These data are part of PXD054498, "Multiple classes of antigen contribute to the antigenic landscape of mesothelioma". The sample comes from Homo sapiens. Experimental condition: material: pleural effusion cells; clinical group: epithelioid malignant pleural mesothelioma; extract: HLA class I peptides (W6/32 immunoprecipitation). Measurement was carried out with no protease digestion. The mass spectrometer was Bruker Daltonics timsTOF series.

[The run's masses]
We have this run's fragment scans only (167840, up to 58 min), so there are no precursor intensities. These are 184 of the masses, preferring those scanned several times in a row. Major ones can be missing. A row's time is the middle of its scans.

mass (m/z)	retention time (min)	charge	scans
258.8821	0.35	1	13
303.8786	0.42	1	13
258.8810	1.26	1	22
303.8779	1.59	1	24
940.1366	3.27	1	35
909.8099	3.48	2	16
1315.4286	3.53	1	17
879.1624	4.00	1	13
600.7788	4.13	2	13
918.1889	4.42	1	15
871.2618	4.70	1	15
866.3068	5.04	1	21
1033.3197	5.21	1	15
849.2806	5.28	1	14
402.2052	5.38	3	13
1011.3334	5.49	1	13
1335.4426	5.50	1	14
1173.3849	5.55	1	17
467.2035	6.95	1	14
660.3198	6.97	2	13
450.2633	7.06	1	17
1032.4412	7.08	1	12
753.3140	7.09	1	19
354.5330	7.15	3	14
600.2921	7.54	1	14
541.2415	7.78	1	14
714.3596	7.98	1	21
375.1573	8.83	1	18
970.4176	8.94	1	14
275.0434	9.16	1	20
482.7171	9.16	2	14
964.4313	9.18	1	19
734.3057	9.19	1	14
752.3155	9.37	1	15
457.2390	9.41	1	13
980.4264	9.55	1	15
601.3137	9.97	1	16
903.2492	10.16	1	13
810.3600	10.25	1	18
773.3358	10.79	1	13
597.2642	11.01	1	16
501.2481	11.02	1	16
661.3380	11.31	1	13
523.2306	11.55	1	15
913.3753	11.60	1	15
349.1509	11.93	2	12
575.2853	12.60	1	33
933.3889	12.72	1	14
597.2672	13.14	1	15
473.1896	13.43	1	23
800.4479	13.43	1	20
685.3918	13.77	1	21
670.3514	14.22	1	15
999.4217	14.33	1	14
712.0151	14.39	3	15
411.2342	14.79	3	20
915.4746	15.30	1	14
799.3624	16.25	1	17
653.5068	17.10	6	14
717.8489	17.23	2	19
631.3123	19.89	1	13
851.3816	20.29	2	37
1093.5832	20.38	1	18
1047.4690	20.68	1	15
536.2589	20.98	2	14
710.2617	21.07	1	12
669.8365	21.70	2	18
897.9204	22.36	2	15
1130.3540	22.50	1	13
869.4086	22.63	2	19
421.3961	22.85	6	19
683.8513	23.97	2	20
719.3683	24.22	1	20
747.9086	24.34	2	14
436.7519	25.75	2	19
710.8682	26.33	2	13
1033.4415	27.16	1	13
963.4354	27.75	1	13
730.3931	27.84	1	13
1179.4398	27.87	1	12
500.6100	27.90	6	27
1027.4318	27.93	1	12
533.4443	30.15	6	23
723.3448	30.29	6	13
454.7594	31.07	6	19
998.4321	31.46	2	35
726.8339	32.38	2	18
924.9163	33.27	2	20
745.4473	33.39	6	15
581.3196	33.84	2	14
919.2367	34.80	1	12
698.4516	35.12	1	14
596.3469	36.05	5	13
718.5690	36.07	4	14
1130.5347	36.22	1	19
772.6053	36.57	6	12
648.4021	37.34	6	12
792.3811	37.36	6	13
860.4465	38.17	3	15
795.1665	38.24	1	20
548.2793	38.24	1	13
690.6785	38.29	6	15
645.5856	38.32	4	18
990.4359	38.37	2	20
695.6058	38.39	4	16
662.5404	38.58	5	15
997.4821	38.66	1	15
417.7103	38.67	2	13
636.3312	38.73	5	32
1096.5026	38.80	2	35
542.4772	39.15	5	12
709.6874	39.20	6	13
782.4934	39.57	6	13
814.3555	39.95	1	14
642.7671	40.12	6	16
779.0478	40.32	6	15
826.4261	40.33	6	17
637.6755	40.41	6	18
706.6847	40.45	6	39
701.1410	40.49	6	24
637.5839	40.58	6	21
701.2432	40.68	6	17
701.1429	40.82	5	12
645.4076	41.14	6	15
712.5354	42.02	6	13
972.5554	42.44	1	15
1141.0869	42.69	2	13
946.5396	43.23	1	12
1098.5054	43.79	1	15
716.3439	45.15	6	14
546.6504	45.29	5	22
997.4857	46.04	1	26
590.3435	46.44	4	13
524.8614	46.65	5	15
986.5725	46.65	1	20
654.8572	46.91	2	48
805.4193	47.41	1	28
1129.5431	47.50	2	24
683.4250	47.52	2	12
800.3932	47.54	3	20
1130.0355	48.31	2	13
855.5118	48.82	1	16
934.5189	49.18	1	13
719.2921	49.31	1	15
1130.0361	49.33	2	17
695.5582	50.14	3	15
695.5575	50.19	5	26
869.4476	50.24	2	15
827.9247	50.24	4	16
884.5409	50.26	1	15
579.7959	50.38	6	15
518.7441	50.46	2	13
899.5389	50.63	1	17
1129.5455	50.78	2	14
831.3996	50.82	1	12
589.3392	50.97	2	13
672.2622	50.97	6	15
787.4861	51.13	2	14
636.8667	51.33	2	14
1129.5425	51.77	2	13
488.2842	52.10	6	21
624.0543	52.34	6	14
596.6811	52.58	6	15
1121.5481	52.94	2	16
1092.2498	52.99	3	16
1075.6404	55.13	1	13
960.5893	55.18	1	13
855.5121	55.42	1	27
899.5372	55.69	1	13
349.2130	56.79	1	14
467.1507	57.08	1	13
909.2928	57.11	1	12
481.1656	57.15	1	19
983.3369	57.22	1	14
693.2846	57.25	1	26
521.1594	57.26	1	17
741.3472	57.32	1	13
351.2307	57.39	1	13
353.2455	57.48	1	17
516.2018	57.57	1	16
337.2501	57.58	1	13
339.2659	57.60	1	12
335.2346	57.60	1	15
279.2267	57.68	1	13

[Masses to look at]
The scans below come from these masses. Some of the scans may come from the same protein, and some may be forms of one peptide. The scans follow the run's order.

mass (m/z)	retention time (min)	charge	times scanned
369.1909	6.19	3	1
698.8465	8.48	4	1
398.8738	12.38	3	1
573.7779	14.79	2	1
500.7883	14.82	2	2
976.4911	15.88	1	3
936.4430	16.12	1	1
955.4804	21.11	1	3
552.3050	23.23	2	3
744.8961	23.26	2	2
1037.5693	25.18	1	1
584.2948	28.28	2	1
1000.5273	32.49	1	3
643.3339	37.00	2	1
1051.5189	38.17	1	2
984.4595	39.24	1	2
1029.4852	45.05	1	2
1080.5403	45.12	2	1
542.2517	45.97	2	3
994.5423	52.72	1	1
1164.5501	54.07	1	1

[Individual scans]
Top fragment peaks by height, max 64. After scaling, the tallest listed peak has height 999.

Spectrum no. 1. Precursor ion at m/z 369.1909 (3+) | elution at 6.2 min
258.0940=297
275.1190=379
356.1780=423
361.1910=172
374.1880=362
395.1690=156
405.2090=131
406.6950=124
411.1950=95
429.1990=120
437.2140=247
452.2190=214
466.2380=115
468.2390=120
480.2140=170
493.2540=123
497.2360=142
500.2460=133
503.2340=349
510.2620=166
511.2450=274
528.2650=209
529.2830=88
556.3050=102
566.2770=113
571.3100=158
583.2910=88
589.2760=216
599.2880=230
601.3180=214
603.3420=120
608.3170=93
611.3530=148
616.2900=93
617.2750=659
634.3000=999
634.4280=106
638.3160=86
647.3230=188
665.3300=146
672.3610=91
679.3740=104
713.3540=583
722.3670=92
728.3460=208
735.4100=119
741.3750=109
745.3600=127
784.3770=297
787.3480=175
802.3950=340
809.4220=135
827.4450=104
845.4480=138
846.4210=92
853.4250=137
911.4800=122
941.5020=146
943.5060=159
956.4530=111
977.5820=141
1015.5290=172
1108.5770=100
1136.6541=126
Sequence: HHVENKGATL
Conf.: 0.90
Other contenders: none
Explained peaks: 603.3420 [y6]; 275.1190 [b2]; 374.1880 [b3]; 503.2340 [b4]; 617.2750 [b5]; 745.3600 [b6]; 802.3950 [b7]; 437.2140 [b8²⁺]; 356.1780 [b3-H2O]; 728.3460 [b6-NH3]; 784.3770 [b7-H2O]; 956.4530 [b9-H2O]; 589.2760 [a5]; 429.1990 [int ENKG]; 480.2140 [int HVEN]

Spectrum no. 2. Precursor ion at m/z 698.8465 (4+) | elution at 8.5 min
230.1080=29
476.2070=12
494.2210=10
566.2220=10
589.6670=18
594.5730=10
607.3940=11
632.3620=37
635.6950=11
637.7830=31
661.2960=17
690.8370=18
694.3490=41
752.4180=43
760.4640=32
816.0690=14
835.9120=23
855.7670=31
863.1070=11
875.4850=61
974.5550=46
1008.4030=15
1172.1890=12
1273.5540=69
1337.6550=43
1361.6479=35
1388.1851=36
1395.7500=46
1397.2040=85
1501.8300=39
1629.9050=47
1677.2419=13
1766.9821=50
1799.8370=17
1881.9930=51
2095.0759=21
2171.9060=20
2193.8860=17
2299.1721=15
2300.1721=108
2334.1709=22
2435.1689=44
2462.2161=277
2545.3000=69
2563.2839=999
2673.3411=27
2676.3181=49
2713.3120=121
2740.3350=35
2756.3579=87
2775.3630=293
Sequence: TQTYTCNVDHKPSNTKVDKTVERK
Conf.: 0.99
Other contenders: none
Explained peaks: 632.3620 [y5]; 760.4640 [y6]; 875.4850 [y7]; 974.5550 [y8]; 1501.8300 [y13]; 1629.9050 [y14]; 1766.9821 [y15]; 589.6670 [y15³⁺]; 1881.9930 [y16]; 2095.0759 [y18]; 2299.1721 [y20]; 2462.2161 [y21]; 2563.2839 [y22]; 230.1080 [b2]; 494.2210 [b4]; 2545.3000 [y22-H2O]; 2673.3411 [y23-H2O]; 1337.6550 [y23-NH3²⁺]; 476.2070 [b4-H2O]; 1008.4030 [b9-H2O]; 1273.5540 [b11-H2O]; 637.7830 [b11-NH3²⁺]; 694.3490 [prec-H2O⁴⁺]

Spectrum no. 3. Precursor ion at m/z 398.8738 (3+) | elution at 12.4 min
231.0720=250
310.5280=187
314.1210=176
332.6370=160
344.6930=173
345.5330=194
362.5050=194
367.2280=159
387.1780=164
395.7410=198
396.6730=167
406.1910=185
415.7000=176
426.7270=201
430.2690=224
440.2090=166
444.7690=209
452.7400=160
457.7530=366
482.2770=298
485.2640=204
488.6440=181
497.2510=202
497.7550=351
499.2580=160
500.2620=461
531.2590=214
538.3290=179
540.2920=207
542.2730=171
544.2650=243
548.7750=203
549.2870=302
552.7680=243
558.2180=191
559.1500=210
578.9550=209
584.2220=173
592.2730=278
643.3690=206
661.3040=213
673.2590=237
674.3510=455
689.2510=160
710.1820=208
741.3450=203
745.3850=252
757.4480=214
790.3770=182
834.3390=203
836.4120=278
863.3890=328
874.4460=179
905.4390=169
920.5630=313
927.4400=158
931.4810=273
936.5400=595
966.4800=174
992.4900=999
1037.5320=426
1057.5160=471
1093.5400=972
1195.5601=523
Sequence: no peptide assigned

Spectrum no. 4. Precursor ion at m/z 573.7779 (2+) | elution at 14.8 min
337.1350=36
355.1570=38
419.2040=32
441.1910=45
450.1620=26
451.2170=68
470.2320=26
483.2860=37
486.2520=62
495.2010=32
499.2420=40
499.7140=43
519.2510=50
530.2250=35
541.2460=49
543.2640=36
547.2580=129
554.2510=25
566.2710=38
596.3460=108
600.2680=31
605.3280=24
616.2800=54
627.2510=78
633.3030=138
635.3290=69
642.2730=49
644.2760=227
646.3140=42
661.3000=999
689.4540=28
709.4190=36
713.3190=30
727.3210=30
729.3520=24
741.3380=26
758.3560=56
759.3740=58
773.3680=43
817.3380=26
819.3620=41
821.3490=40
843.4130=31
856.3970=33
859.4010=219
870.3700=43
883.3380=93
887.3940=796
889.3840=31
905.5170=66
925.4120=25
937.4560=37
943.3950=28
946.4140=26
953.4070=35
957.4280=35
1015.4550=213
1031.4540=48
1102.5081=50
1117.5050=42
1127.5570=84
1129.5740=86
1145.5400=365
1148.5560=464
Sequence: FRDQNPEQL
Conf.: 0.99
Other contenders: none
Explained peaks: 486.2520 [y4]; 419.2040 [b3]; 547.2580 [b4]; 661.3000 [b5]; 758.3560 [b6]; 887.3940 [b7]; 1015.4550 [b8]; 530.2250 [b4-NH3]; 644.2760 [b5-NH3]; 741.3380 [b6-NH3]; 870.3700 [b7-NH3]; 499.7140 [b8-NH3²⁺]; 633.3030 [a5]; 859.4010 [a7]; 355.1570 [int PEQ]

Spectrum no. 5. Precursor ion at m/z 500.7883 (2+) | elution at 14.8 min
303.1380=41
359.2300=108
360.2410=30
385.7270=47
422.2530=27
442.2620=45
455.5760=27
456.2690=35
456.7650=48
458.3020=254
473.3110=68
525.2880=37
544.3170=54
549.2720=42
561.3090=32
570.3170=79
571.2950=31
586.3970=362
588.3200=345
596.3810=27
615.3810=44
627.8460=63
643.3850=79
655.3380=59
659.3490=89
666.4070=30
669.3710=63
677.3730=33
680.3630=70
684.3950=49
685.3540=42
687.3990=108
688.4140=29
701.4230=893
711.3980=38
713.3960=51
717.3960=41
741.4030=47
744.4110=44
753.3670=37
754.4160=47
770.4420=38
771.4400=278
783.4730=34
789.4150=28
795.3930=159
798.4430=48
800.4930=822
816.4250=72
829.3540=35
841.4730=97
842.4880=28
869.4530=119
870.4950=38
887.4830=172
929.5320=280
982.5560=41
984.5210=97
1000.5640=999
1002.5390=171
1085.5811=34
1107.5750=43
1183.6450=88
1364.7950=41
Sequence: AEVDKVARL
Conf.: 0.99
Other contenders: none
Explained peaks: 359.2300 [y3]; 458.3020 [y4]; 586.3970 [y5]; 701.4230 [y6]; 800.4930 [y7]; 929.5320 [y8]; 684.3950 [y6-NH3]; 783.4730 [y7-NH3]; 456.2690 [y8-H2O²⁺]; 456.7650 [y8-NH3²⁺]; 1000.5640 [prec]; 442.2620 [int VDKV]

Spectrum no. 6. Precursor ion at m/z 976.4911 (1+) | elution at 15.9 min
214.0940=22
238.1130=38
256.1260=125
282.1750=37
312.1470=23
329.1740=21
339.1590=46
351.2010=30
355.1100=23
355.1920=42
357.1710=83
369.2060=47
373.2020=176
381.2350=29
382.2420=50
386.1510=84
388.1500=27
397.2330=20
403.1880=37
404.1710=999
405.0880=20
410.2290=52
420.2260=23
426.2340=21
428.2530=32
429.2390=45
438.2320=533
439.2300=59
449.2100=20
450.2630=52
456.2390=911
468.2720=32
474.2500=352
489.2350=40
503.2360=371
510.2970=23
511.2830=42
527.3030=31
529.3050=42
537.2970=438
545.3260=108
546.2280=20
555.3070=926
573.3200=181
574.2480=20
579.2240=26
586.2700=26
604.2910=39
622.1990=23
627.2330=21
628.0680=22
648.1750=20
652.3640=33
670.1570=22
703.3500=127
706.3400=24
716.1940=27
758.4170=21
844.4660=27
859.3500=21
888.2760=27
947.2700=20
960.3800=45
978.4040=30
Sequence: SSVVTVPSSN
Conf.: 0.95
Other contenders: none
Explained peaks: 404.1710 [y4]; 503.2360 [y5]; 604.2910 [y6]; 703.3500 [y7]; 373.2020 [b4]; 474.2500 [b5]; 573.3200 [b6]; 586.2700 [y6-H2O]; 456.2390 [b5-H2O]; 555.3070 [b6-H2O]; 652.3640 [b7-H2O]; 545.3260 [a6]; 397.2330 [int VTVP]

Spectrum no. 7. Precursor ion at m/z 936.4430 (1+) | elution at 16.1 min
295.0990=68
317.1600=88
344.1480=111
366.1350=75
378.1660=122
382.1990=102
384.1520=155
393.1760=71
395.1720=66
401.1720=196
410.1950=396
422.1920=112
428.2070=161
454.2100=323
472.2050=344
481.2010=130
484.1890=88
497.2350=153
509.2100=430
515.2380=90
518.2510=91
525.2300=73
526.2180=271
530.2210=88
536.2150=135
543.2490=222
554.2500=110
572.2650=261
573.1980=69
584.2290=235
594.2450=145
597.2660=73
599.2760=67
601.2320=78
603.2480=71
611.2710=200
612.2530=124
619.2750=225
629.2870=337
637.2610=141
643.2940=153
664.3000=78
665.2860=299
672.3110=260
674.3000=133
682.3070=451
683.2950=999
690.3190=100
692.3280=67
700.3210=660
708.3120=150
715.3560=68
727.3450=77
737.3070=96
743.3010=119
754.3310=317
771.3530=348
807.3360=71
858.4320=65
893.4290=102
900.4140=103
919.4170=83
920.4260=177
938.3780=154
Sequence: EVAQSNAAF
Conf.: 0.99
Other contenders: none
Explained peaks: 422.1920 [y4]; 509.2100 [y5]; 637.2610 [y6]; 708.3120 [y7]; 428.2070 [b4]; 515.2380 [b5]; 629.2870 [b6]; 700.3210 [b7]; 771.3530 [b8]; 619.2750 [y6-H2O]; 690.3190 [y7-H2O]; 410.1950 [b4-H2O]; 497.2350 [b5-H2O]; 611.2710 [b6-H2O]; 612.2530 [b6-NH3]; 682.3070 [b7-H2O]; 683.2950 [b7-NH3]; 754.3310 [b8-NH3]; 672.3110 [a7]; 919.4170 [prec-NH3]; 344.1480 [int SNAA]; 401.1720 [int AQSN]

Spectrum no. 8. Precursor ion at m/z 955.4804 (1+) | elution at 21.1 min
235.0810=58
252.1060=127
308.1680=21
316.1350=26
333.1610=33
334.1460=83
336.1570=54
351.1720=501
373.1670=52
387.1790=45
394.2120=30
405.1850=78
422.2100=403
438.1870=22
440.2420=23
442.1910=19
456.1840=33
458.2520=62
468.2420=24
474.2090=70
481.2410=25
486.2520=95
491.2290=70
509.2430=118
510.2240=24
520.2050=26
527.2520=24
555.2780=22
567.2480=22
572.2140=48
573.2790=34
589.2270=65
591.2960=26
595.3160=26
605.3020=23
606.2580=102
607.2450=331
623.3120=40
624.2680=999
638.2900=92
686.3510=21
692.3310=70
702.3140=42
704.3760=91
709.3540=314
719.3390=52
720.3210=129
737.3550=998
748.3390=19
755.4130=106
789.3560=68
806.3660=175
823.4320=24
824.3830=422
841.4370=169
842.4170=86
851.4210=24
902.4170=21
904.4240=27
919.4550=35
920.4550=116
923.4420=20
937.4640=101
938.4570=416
Sequence: NHVASDISL
Conf.: 0.99
Other contenders: none
Explained peaks: 605.3020 [y6]; 704.3760 [y7]; 841.4370 [y8]; 252.1060 [b2]; 351.1720 [b3]; 422.2100 [b4]; 509.2430 [b5]; 624.2680 [b6]; 737.3550 [b7]; 824.3830 [b8]; 823.4320 [y8-H2O]; 405.1850 [b4-NH3]; 491.2290 [b5-H2O]; 606.2580 [b6-H2O]; 607.2450 [b6-NH3]; 719.3390 [b7-H2O]; 720.3210 [b7-NH3]; 806.3660 [b8-H2O]; 394.2120 [a4]; 481.2410 [a5]; 709.3540 [a7]; 937.4640 [prec-H2O]; 938.4570 [prec-NH3]; 308.1680 [int HVA]; 373.1670 [int VASD]; 387.1790 [int ASDI]

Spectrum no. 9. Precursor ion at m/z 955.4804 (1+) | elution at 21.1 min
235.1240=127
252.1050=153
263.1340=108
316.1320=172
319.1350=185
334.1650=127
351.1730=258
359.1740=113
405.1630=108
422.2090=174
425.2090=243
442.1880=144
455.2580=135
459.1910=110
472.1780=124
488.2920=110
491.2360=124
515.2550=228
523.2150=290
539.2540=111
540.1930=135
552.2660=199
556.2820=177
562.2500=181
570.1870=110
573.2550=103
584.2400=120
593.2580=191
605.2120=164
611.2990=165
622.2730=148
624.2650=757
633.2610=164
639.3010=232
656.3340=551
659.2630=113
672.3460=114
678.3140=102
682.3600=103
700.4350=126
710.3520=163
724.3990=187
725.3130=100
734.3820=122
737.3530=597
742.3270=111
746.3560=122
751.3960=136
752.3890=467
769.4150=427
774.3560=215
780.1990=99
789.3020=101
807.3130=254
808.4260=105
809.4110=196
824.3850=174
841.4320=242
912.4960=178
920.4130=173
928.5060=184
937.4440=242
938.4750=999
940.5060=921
The same precursor as scan 8 and at about the same time. The peaks in common include that scan's b2, b3, b4, b6, b7, b8 and y8.
Sequence: NHVASDISL
Conf.: 0.99
Other contenders: none
Explained peaks: 841.4320 [y8]; 252.1050 [b2]; 351.1730 [b3]; 422.2090 [b4]; 624.2650 [b6]; 737.3530 [b7]; 824.3850 [b8]; 491.2360 [b5-H2O]

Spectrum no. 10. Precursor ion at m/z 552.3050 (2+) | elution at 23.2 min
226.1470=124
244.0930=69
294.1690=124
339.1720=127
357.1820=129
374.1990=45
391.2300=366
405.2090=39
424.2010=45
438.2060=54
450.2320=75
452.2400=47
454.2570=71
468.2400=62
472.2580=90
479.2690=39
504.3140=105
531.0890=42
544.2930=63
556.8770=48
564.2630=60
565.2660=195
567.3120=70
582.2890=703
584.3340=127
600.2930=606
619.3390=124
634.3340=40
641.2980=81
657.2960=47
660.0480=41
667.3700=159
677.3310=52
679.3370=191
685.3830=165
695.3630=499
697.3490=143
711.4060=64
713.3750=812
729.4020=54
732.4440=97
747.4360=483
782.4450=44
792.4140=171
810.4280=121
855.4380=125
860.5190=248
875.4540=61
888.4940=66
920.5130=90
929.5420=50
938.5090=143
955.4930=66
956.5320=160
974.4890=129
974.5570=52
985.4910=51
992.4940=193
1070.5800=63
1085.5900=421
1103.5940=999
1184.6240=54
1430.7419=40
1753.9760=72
Sequence: ENIKDIPKF
Conf.: 0.99
Other contenders: none
Explained peaks: 391.2300 [y3]; 504.3140 [y4]; 619.3390 [y5]; 747.4360 [y6]; 860.5190 [y7]; 974.5570 [y8]; 244.0930 [b2]; 600.2930 [b5]; 713.3750 [b6]; 810.4280 [b7]; 479.2690 [y8-NH3²⁺]; 468.2400 [b4-NH3]; 582.2890 [b5-H2O]; 695.3630 [b6-H2O]; 792.4140 [b7-H2O]; 920.5130 [b8-H2O]; 685.3830 [a6]; 1103.5940 [prec]; 454.2570 [int KDIP]

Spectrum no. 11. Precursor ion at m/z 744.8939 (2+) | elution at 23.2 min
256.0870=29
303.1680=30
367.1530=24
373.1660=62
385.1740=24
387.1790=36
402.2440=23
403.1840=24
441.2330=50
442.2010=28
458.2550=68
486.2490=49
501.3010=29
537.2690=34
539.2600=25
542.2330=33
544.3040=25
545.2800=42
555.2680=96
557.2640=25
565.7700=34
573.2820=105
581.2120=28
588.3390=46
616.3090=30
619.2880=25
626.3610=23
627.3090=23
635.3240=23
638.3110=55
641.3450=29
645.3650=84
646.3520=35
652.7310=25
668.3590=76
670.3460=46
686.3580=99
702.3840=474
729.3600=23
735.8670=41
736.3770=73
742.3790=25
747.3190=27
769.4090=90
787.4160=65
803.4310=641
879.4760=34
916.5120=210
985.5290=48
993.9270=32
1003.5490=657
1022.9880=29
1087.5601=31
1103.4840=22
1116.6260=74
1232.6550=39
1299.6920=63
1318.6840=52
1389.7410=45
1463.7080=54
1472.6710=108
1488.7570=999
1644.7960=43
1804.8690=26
Sequence: VASDISLTGGSVVQR
Conf.: 0.99
Other contenders: none
Explained peaks: 303.1680 [y2]; 402.2440 [y3]; 501.3010 [y4]; 588.3390 [y5]; 645.3650 [y6]; 702.3840 [y7]; 803.4310 [y8]; 916.5120 [y9]; 1003.5490 [y10]; 1116.6260 [y11]; 1318.6840 [y13]; 1389.7410 [y14]; 373.1660 [b4]; 486.2490 [b5]; 573.2820 [b6]; 686.3580 [b7]; 787.4160 [b8]; 1087.5601 [b12]; 985.5290 [y10-H2O]; 555.2680 [b6-H2O]; 668.3590 [b7-H2O]; 769.4090 [b8-H2O]; 458.2550 [a5]; 545.2800 [a6]; 736.3770 [prec-NH3²⁺]; 387.1790 [int ASDI]; 403.1840 [int SDIS]

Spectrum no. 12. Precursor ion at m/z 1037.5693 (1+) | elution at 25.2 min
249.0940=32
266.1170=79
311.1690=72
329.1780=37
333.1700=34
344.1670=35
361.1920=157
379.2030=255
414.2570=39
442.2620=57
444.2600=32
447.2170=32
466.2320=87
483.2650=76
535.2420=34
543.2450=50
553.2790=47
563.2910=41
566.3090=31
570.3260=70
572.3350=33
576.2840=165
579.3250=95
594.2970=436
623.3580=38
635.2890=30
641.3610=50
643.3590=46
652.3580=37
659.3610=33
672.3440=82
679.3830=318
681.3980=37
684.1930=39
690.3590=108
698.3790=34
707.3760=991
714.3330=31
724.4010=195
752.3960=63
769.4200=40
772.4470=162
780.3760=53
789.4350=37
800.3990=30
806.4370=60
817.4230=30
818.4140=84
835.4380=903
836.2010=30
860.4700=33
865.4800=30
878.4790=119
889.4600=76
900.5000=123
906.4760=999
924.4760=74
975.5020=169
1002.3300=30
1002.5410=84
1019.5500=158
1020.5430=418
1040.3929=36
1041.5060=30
Sequence: HQLSQLQAL
Conf.: 0.99
Other contenders: none
Explained peaks: 572.3350 [y5]; 659.3610 [y6]; 772.4470 [y7]; 900.5000 [y8]; 266.1170 [b2]; 379.2030 [b3]; 466.2320 [b4]; 594.2970 [b5]; 707.3760 [b6]; 835.4380 [b7]; 906.4760 [b8]; 641.3610 [y6-H2O]; 576.2840 [b5-H2O]; 690.3590 [b6-NH3]; 817.4230 [b7-H2O]; 818.4140 [b7-NH3]; 889.4600 [b8-NH3]; 679.3830 [a6]; 878.4790 [a8]; 1019.5500 [prec-H2O]; 1020.5430 [prec-NH3]; 311.1690 [int QLS-H2O]; 329.1780 [int QLS]; 442.2620 [int LSQL]

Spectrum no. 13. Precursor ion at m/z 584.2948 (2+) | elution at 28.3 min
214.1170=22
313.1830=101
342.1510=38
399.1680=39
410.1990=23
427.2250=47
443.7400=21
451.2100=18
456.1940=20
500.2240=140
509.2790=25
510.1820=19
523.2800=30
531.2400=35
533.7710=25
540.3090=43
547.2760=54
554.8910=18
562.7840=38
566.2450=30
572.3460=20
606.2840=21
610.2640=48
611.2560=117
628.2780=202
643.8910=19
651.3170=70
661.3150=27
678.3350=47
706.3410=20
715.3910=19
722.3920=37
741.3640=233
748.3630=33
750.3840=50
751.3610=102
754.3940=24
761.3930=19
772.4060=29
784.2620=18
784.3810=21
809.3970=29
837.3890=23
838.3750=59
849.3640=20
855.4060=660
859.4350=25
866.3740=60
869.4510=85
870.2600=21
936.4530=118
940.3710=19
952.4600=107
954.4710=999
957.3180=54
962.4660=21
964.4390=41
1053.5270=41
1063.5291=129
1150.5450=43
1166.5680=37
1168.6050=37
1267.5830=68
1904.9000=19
Sequence: NVVNIQTGHW
Conf.: 0.99
Other contenders: none
Explained peaks: 342.1510 [y2]; 399.1680 [y3]; 500.2240 [y4]; 628.2780 [y5]; 741.3640 [y6]; 855.4060 [y7]; 954.4710 [y8]; 1053.5270 [y9]; 214.1170 [b2]; 313.1830 [b3]; 427.2250 [b4]; 540.3090 [b5]; 610.2640 [y5-H2O]; 611.2560 [y5-NH3]; 837.3890 [y7-H2O]; 838.3750 [y7-NH3]; 936.4530 [y8-H2O]; 410.1990 [b4-NH3]; 523.2800 [b5-NH3]; 809.3970 [b8-NH3]

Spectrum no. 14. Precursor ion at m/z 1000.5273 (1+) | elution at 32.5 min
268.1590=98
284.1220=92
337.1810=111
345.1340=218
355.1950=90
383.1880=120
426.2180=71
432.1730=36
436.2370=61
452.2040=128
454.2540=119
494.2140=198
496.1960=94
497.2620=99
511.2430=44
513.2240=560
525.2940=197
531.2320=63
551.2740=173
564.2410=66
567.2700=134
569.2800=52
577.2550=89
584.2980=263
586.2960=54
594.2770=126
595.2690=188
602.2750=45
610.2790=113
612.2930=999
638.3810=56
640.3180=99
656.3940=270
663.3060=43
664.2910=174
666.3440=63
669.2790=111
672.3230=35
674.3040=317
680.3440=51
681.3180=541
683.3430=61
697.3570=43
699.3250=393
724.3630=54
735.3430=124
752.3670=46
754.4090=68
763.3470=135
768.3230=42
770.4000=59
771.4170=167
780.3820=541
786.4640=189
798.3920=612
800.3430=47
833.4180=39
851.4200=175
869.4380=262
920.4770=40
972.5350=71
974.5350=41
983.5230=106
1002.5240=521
Sequence: TQDPAVSVAL
Conf.: 0.99
Other contenders: none
Explained peaks: 656.3940 [y7]; 771.4170 [y8]; 345.1340 [b3]; 513.2240 [b5]; 612.2930 [b6]; 699.3250 [b7]; 798.3920 [b8]; 869.4380 [b9]; 638.3810 [y7-H2O]; 496.1960 [b5-NH3]; 594.2770 [b6-H2O]; 595.2690 [b6-NH3]; 681.3180 [b7-H2O]; 780.3820 [b8-H2O]; 851.4200 [b9-H2O]; 584.2980 [a6]; 770.4000 [a8]; 268.1590 [int PAV]; 284.1220 [int DPA]; 355.1950 [int PAVS]; 383.1880 [int DPAV]; 525.2940 [int PAVSVA]

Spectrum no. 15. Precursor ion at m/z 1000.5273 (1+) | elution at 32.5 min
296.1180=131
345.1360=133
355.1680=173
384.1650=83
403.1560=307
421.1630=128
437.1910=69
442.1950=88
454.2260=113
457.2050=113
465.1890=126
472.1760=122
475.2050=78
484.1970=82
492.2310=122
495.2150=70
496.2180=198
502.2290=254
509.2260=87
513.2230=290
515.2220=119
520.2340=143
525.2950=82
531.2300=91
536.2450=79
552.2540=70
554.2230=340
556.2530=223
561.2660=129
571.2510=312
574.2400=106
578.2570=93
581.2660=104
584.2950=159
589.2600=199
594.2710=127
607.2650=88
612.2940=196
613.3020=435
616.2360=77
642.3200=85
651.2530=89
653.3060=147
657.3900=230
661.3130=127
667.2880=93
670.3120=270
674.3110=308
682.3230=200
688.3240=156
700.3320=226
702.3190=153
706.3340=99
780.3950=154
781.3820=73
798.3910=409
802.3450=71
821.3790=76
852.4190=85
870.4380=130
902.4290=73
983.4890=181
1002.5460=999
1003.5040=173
Same precursor as scan 14 and at about the same time. Recurring here: that scan's b3, b5, b6 and b8.
Sequence: TQDPAVSVAL
Conf.: 0.99
Other contenders: none
Explained peaks: 345.1360 [b3]; 442.1950 [b4]; 513.2230 [b5]; 612.2940 [b6]; 798.3910 [b8]; 495.2150 [b5-H2O]; 594.2710 [b6-H2O]; 584.2950 [a6]; 983.4890 [prec-NH3]; 525.2950 [int PAVSVA]

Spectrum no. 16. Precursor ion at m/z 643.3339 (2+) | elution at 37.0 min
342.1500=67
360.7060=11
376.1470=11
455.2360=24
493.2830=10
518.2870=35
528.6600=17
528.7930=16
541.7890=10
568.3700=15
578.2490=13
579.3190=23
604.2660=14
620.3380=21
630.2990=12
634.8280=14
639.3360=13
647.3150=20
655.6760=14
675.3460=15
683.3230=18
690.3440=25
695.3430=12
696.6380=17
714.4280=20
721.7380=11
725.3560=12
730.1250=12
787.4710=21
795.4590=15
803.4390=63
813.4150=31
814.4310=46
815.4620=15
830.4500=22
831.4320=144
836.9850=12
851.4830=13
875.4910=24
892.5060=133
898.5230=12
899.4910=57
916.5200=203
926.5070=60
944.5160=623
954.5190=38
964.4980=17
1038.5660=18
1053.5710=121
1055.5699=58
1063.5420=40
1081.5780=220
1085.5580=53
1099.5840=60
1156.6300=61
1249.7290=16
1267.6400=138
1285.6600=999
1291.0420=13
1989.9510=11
Sequence: ETYPRALLHW
Conf.: 0.99
Other contenders: none
Explained peaks: 342.1500 [y2]; 455.2360 [y3]; 795.4590 [y6]; 892.5060 [y7]; 1055.5699 [y8]; 1156.6300 [y9]; 647.3150 [b5]; 831.4320 [b7]; 944.5160 [b8]; 1081.5780 [b9]; 875.4910 [y7-NH3]; 1038.5660 [y8-NH3]; 376.1470 [b3-H2O]; 630.2990 [b5-NH3]; 813.4150 [b7-H2O]; 926.5070 [b8-H2O]; 1063.5420 [b9-H2O]; 803.4390 [a7]; 916.5200 [a8]; 1053.5710 [a9]; 634.8280 [prec-NH3²⁺]; 1285.6600 [prec]

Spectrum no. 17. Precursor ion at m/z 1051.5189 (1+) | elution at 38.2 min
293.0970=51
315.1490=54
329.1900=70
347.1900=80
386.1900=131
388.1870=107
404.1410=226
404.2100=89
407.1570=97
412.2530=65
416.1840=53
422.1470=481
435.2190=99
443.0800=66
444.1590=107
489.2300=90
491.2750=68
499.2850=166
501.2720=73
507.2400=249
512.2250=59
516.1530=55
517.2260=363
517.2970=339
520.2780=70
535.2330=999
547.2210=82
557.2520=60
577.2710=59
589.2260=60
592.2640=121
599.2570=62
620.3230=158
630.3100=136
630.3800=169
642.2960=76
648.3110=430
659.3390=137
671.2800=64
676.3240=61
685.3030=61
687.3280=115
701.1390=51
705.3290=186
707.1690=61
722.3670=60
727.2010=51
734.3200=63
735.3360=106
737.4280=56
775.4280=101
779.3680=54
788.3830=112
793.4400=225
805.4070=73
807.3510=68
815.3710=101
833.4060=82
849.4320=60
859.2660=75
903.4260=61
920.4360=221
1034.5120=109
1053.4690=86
Sequence: EEYLIGQSI
Conf.: 0.99
Other contenders: none
Explained peaks: 347.1900 [y3]; 404.2100 [y4]; 517.2970 [y5]; 630.3800 [y6]; 793.4400 [y7]; 422.1470 [b3]; 535.2330 [b4]; 648.3110 [b5]; 705.3290 [b6]; 833.4060 [b7]; 920.4360 [b8]; 386.1900 [y4-H2O]; 499.2850 [y5-H2O]; 775.4280 [y7-H2O]; 517.2260 [b4-H2O]; 630.3100 [b5-H2O]; 687.3280 [b6-H2O]; 815.3710 [b7-H2O]; 903.4260 [b8-NH3]; 507.2400 [a4]; 620.3230 [a5]; 805.4070 [a7]; 1034.5120 [prec-NH3]; 412.2530 [int LIGQ]

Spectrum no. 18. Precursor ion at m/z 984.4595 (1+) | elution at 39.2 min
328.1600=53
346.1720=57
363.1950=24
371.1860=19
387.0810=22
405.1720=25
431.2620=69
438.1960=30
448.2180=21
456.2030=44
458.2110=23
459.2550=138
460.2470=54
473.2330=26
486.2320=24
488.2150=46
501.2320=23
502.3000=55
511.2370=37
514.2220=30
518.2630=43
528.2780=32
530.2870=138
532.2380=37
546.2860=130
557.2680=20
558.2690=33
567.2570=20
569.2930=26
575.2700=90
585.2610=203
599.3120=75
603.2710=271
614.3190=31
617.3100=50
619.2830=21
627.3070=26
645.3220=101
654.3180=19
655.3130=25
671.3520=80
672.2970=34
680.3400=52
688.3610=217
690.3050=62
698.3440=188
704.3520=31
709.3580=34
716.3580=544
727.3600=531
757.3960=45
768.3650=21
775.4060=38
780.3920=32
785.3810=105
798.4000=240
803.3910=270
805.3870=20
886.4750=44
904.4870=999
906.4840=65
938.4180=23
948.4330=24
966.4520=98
Sequence: GEAPTFLSY
Conf.: 0.99
Other contenders: none
Explained peaks: 727.3600 [y6]; 798.4000 [y7]; 456.2030 [b5]; 603.2710 [b6]; 716.3580 [b7]; 803.3910 [b8]; 709.3580 [y6-H2O]; 780.3920 [y7-H2O]; 438.1960 [b5-H2O]; 585.2610 [b6-H2O]; 698.3440 [b7-H2O]; 785.3810 [b8-H2O]; 575.2700 [a6]; 688.3610 [a7]; 966.4520 [prec-H2O]; 328.1600 [int PTF-H2O]; 346.1720 [int PTF]; 459.2550 [int PTFL]; 546.2860 [int PTFLS]

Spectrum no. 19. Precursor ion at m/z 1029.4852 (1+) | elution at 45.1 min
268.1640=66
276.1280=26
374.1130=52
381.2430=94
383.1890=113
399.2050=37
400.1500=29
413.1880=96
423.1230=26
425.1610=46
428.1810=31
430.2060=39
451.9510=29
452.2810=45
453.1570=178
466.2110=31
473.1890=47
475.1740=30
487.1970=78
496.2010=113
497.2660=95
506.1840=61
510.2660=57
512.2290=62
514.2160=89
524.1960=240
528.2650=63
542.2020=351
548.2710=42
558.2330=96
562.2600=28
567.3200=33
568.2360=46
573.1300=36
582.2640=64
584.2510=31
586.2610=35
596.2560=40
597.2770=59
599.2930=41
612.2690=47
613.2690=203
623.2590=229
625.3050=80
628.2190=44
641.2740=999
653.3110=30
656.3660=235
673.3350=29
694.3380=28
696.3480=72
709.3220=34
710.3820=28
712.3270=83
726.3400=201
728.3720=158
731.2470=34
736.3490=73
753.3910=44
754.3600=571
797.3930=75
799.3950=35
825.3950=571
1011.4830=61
Sequence: EEDPAVLAW
Conf.: 0.99
Other contenders: none
Explained peaks: 276.1280 [y2]; 656.3660 [y6]; 374.1130 [b3]; 542.2020 [b5]; 641.2740 [b6]; 754.3600 [b7]; 825.3950 [b8]; 753.3910 [y7-H2O]; 453.1570 [b4-H2O]; 524.1960 [b5-H2O]; 623.2590 [b6-H2O]; 736.3490 [b7-H2O]; 613.2690 [a6]; 797.3930 [a8]; 1011.4830 [prec-H2O]; 268.1640 [int PAV]; 381.2430 [int PAVL]; 383.1890 [int DPAV]; 452.2810 [int PAVLA]

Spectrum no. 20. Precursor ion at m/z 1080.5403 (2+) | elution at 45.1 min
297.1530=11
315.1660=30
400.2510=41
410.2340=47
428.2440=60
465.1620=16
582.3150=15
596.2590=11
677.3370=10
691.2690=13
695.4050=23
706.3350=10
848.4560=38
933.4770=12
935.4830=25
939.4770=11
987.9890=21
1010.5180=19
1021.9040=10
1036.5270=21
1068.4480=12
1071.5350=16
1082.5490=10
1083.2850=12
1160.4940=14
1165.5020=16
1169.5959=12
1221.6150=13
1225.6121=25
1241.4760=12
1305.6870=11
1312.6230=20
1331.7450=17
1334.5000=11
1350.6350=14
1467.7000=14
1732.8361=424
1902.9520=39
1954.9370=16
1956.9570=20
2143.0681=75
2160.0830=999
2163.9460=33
Sequence: SVAGIPGLDEANTSPRLSQTF
Conf.: 0.99
Other contenders: none
Explained peaks: 848.4560 [y7]; 935.4830 [y8]; 1036.5270 [y9]; 1221.6150 [y11]; 1350.6350 [y12]; 1732.8361 [y16]; 1902.9520 [y18]; 315.1660 [b4]; 428.2440 [b5]; 582.3150 [b7]; 695.4050 [b8]; 939.4770 [b10]; 1010.5180 [b11]; 1225.6121 [b13]; 1312.6230 [b14]; 1956.9570 [y19-NH3]; 297.1530 [b4-H2O]; 410.2340 [b5-H2O]; 400.2510 [a5]; 1071.5350 [prec-H2O²⁺]; 2160.0830 [prec]

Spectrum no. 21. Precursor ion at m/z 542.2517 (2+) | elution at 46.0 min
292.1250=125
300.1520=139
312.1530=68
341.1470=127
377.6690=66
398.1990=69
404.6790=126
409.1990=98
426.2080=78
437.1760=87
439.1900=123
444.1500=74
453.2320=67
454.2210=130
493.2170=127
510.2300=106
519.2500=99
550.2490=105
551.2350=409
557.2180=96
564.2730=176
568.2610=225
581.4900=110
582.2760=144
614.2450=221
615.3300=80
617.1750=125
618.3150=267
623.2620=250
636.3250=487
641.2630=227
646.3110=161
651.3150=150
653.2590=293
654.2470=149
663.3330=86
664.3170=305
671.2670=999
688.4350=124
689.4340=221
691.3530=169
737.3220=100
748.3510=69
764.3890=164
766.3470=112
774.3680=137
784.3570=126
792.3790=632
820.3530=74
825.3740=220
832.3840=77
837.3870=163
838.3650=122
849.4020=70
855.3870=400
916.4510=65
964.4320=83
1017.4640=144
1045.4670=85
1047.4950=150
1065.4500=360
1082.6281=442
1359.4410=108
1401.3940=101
Sequence: WLSFDVTDT
Conf.: 0.80
Other contenders: something unlisted (confidence 0.20)
Explained peaks: 550.2490 [y5]; 784.3570 [y7]; 748.3510 [b6]; 849.4020 [b7]; 964.4320 [b8]; 766.3470 [y7-H2O]

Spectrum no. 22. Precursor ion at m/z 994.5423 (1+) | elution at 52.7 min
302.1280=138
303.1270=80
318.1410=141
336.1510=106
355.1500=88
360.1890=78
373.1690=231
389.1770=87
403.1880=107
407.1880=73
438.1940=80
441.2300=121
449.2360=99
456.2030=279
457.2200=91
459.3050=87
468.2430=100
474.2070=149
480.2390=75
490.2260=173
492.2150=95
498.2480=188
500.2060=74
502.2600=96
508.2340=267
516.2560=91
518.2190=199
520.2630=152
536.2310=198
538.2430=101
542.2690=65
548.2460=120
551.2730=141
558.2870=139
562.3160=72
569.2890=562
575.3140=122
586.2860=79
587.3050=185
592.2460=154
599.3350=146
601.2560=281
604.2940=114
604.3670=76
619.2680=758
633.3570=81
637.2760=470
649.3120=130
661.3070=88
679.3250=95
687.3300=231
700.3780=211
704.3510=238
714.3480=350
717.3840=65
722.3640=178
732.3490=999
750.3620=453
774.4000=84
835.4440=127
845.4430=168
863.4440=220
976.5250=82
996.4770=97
Sequence: TEAAYTLLL
Conf.: 0.98
Other contenders: none
Explained peaks: 302.1280 [b3]; 373.1690 [b4]; 536.2310 [b5]; 637.2760 [b6]; 750.3620 [b7]; 863.4440 [b8]; 604.3670 [y5-H2O]; 518.2190 [b5-H2O]; 619.2680 [b6-H2O]; 732.3490 [b7-H2O]; 845.4430 [b8-H2O]; 508.2340 [a5]; 722.3640 [a7]; 835.4440 [a8]; 976.5250 [prec-H2O]; 318.1410 [int AYT-H2O]; 336.1510 [int AYT]; 407.1880 [int AAYT]; 449.2360 [int AYTL]

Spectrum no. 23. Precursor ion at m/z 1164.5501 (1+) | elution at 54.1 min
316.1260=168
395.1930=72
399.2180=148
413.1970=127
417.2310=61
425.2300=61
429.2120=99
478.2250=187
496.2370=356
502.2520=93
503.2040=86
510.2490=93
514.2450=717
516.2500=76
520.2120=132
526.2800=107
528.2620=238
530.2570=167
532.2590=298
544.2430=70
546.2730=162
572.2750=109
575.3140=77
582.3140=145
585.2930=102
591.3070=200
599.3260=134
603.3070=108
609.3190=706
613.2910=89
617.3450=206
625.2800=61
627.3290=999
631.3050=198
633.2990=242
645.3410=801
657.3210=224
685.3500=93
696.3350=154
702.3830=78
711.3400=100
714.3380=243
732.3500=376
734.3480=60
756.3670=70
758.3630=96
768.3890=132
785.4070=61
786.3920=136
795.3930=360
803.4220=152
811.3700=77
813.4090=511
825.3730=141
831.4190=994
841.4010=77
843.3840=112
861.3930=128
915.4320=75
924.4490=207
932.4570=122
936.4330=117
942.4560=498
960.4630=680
Sequence: EVTTTLWEW
Conf.: 0.99
Other contenders: none
Explained peaks: 520.2120 [y3]; 633.2990 [y4]; 734.3480 [y5]; 936.4330 [y7]; 532.2590 [b5]; 645.3410 [b6]; 831.4190 [b7]; 960.4630 [b8]; 316.1260 [y2-H2O]; 413.1970 [b4-H2O]; 514.2450 [b5-H2O]; 627.3290 [b6-H2O]; 813.4090 [b7-H2O]; 942.4560 [b8-H2O]; 617.3450 [a6]; 803.4220 [a7]; 932.4570 [a8]; 417.2310 [int TTTL]; 429.2120 [int LWE]; 530.2570 [int TLWE]

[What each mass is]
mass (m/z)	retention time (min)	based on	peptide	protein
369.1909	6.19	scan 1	HHVENKGATL	DOCK2
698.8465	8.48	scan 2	TQTYTCNVDHKPSNTKVDKTVERK	IGHG2
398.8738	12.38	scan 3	unassigned	-
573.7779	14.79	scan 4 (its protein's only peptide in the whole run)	FRDQNPEQL	TIMELESS (rests on one peptide)
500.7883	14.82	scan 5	AEVDKVARL	ANGEL1
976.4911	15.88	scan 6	SSVVTVPSSN	IGHG2
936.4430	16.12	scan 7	EVAQSNAAF	SEL1L
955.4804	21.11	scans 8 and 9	NHVASDISL	SEL1L
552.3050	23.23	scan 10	ENIKDIPKF	VPS13B
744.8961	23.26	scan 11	VASDISLTGGSVVQR	SEL1L
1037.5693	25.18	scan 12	HQLSQLQAL	TLE5
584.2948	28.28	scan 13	NVVNIQTGHW	EDEM1
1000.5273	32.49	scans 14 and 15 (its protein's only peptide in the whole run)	TQDPAVSVAL	IGLV3-19 (rests on one peptide)
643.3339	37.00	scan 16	ETYPRALLHW	SEL1L
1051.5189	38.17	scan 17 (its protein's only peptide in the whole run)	EEYLIGQSI	PINK1 (rests on one peptide)
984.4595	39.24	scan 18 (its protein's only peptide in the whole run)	GEAPTFLSY	TRAV1-2 (rests on one peptide)
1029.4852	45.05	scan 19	EEDPAVLAW	ANGEL1
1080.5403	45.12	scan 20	SVAGIPGLDEANTSPRLSQTF	DOCK2
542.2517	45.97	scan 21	WLSFDVTDT (uncertain)	-
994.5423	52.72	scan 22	TEAAYTLLL	DOCK2 (or a close relative)
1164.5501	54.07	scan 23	EVTTTLWEW	DOCK2

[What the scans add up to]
- Scans 1, 20, 22 and 23: 4 peptides of Dedicator of cytokinesis protein 2 (DOCK2, Q92608). These scans cover residues 90-98, 573-582, 1238-1246 and 1767-1787 of its 1830 residues. 1 of the peptides could also come from a close relative.
- Scans 2 and 6: 2 peptides of Immunoglobulin heavy constant gamma 2 (IGHG2, P01859). These scans cover residues 66-75 and 78-101 of its 395 residues.
- Scans 5 and 19: 2 peptides of Protein angel homolog 1 (ANGEL1, Q9UNK9). These scans cover residues 175-183 and 412-420 of its 670 residues.
- Scans 7, 8, 9, 11 and 16: 4 peptides of Protein sel-1 homolog 1 (SEL1L, Q9UBV2). These scans cover residues 323-339, 587-595 and 609-618 of its 794 residues.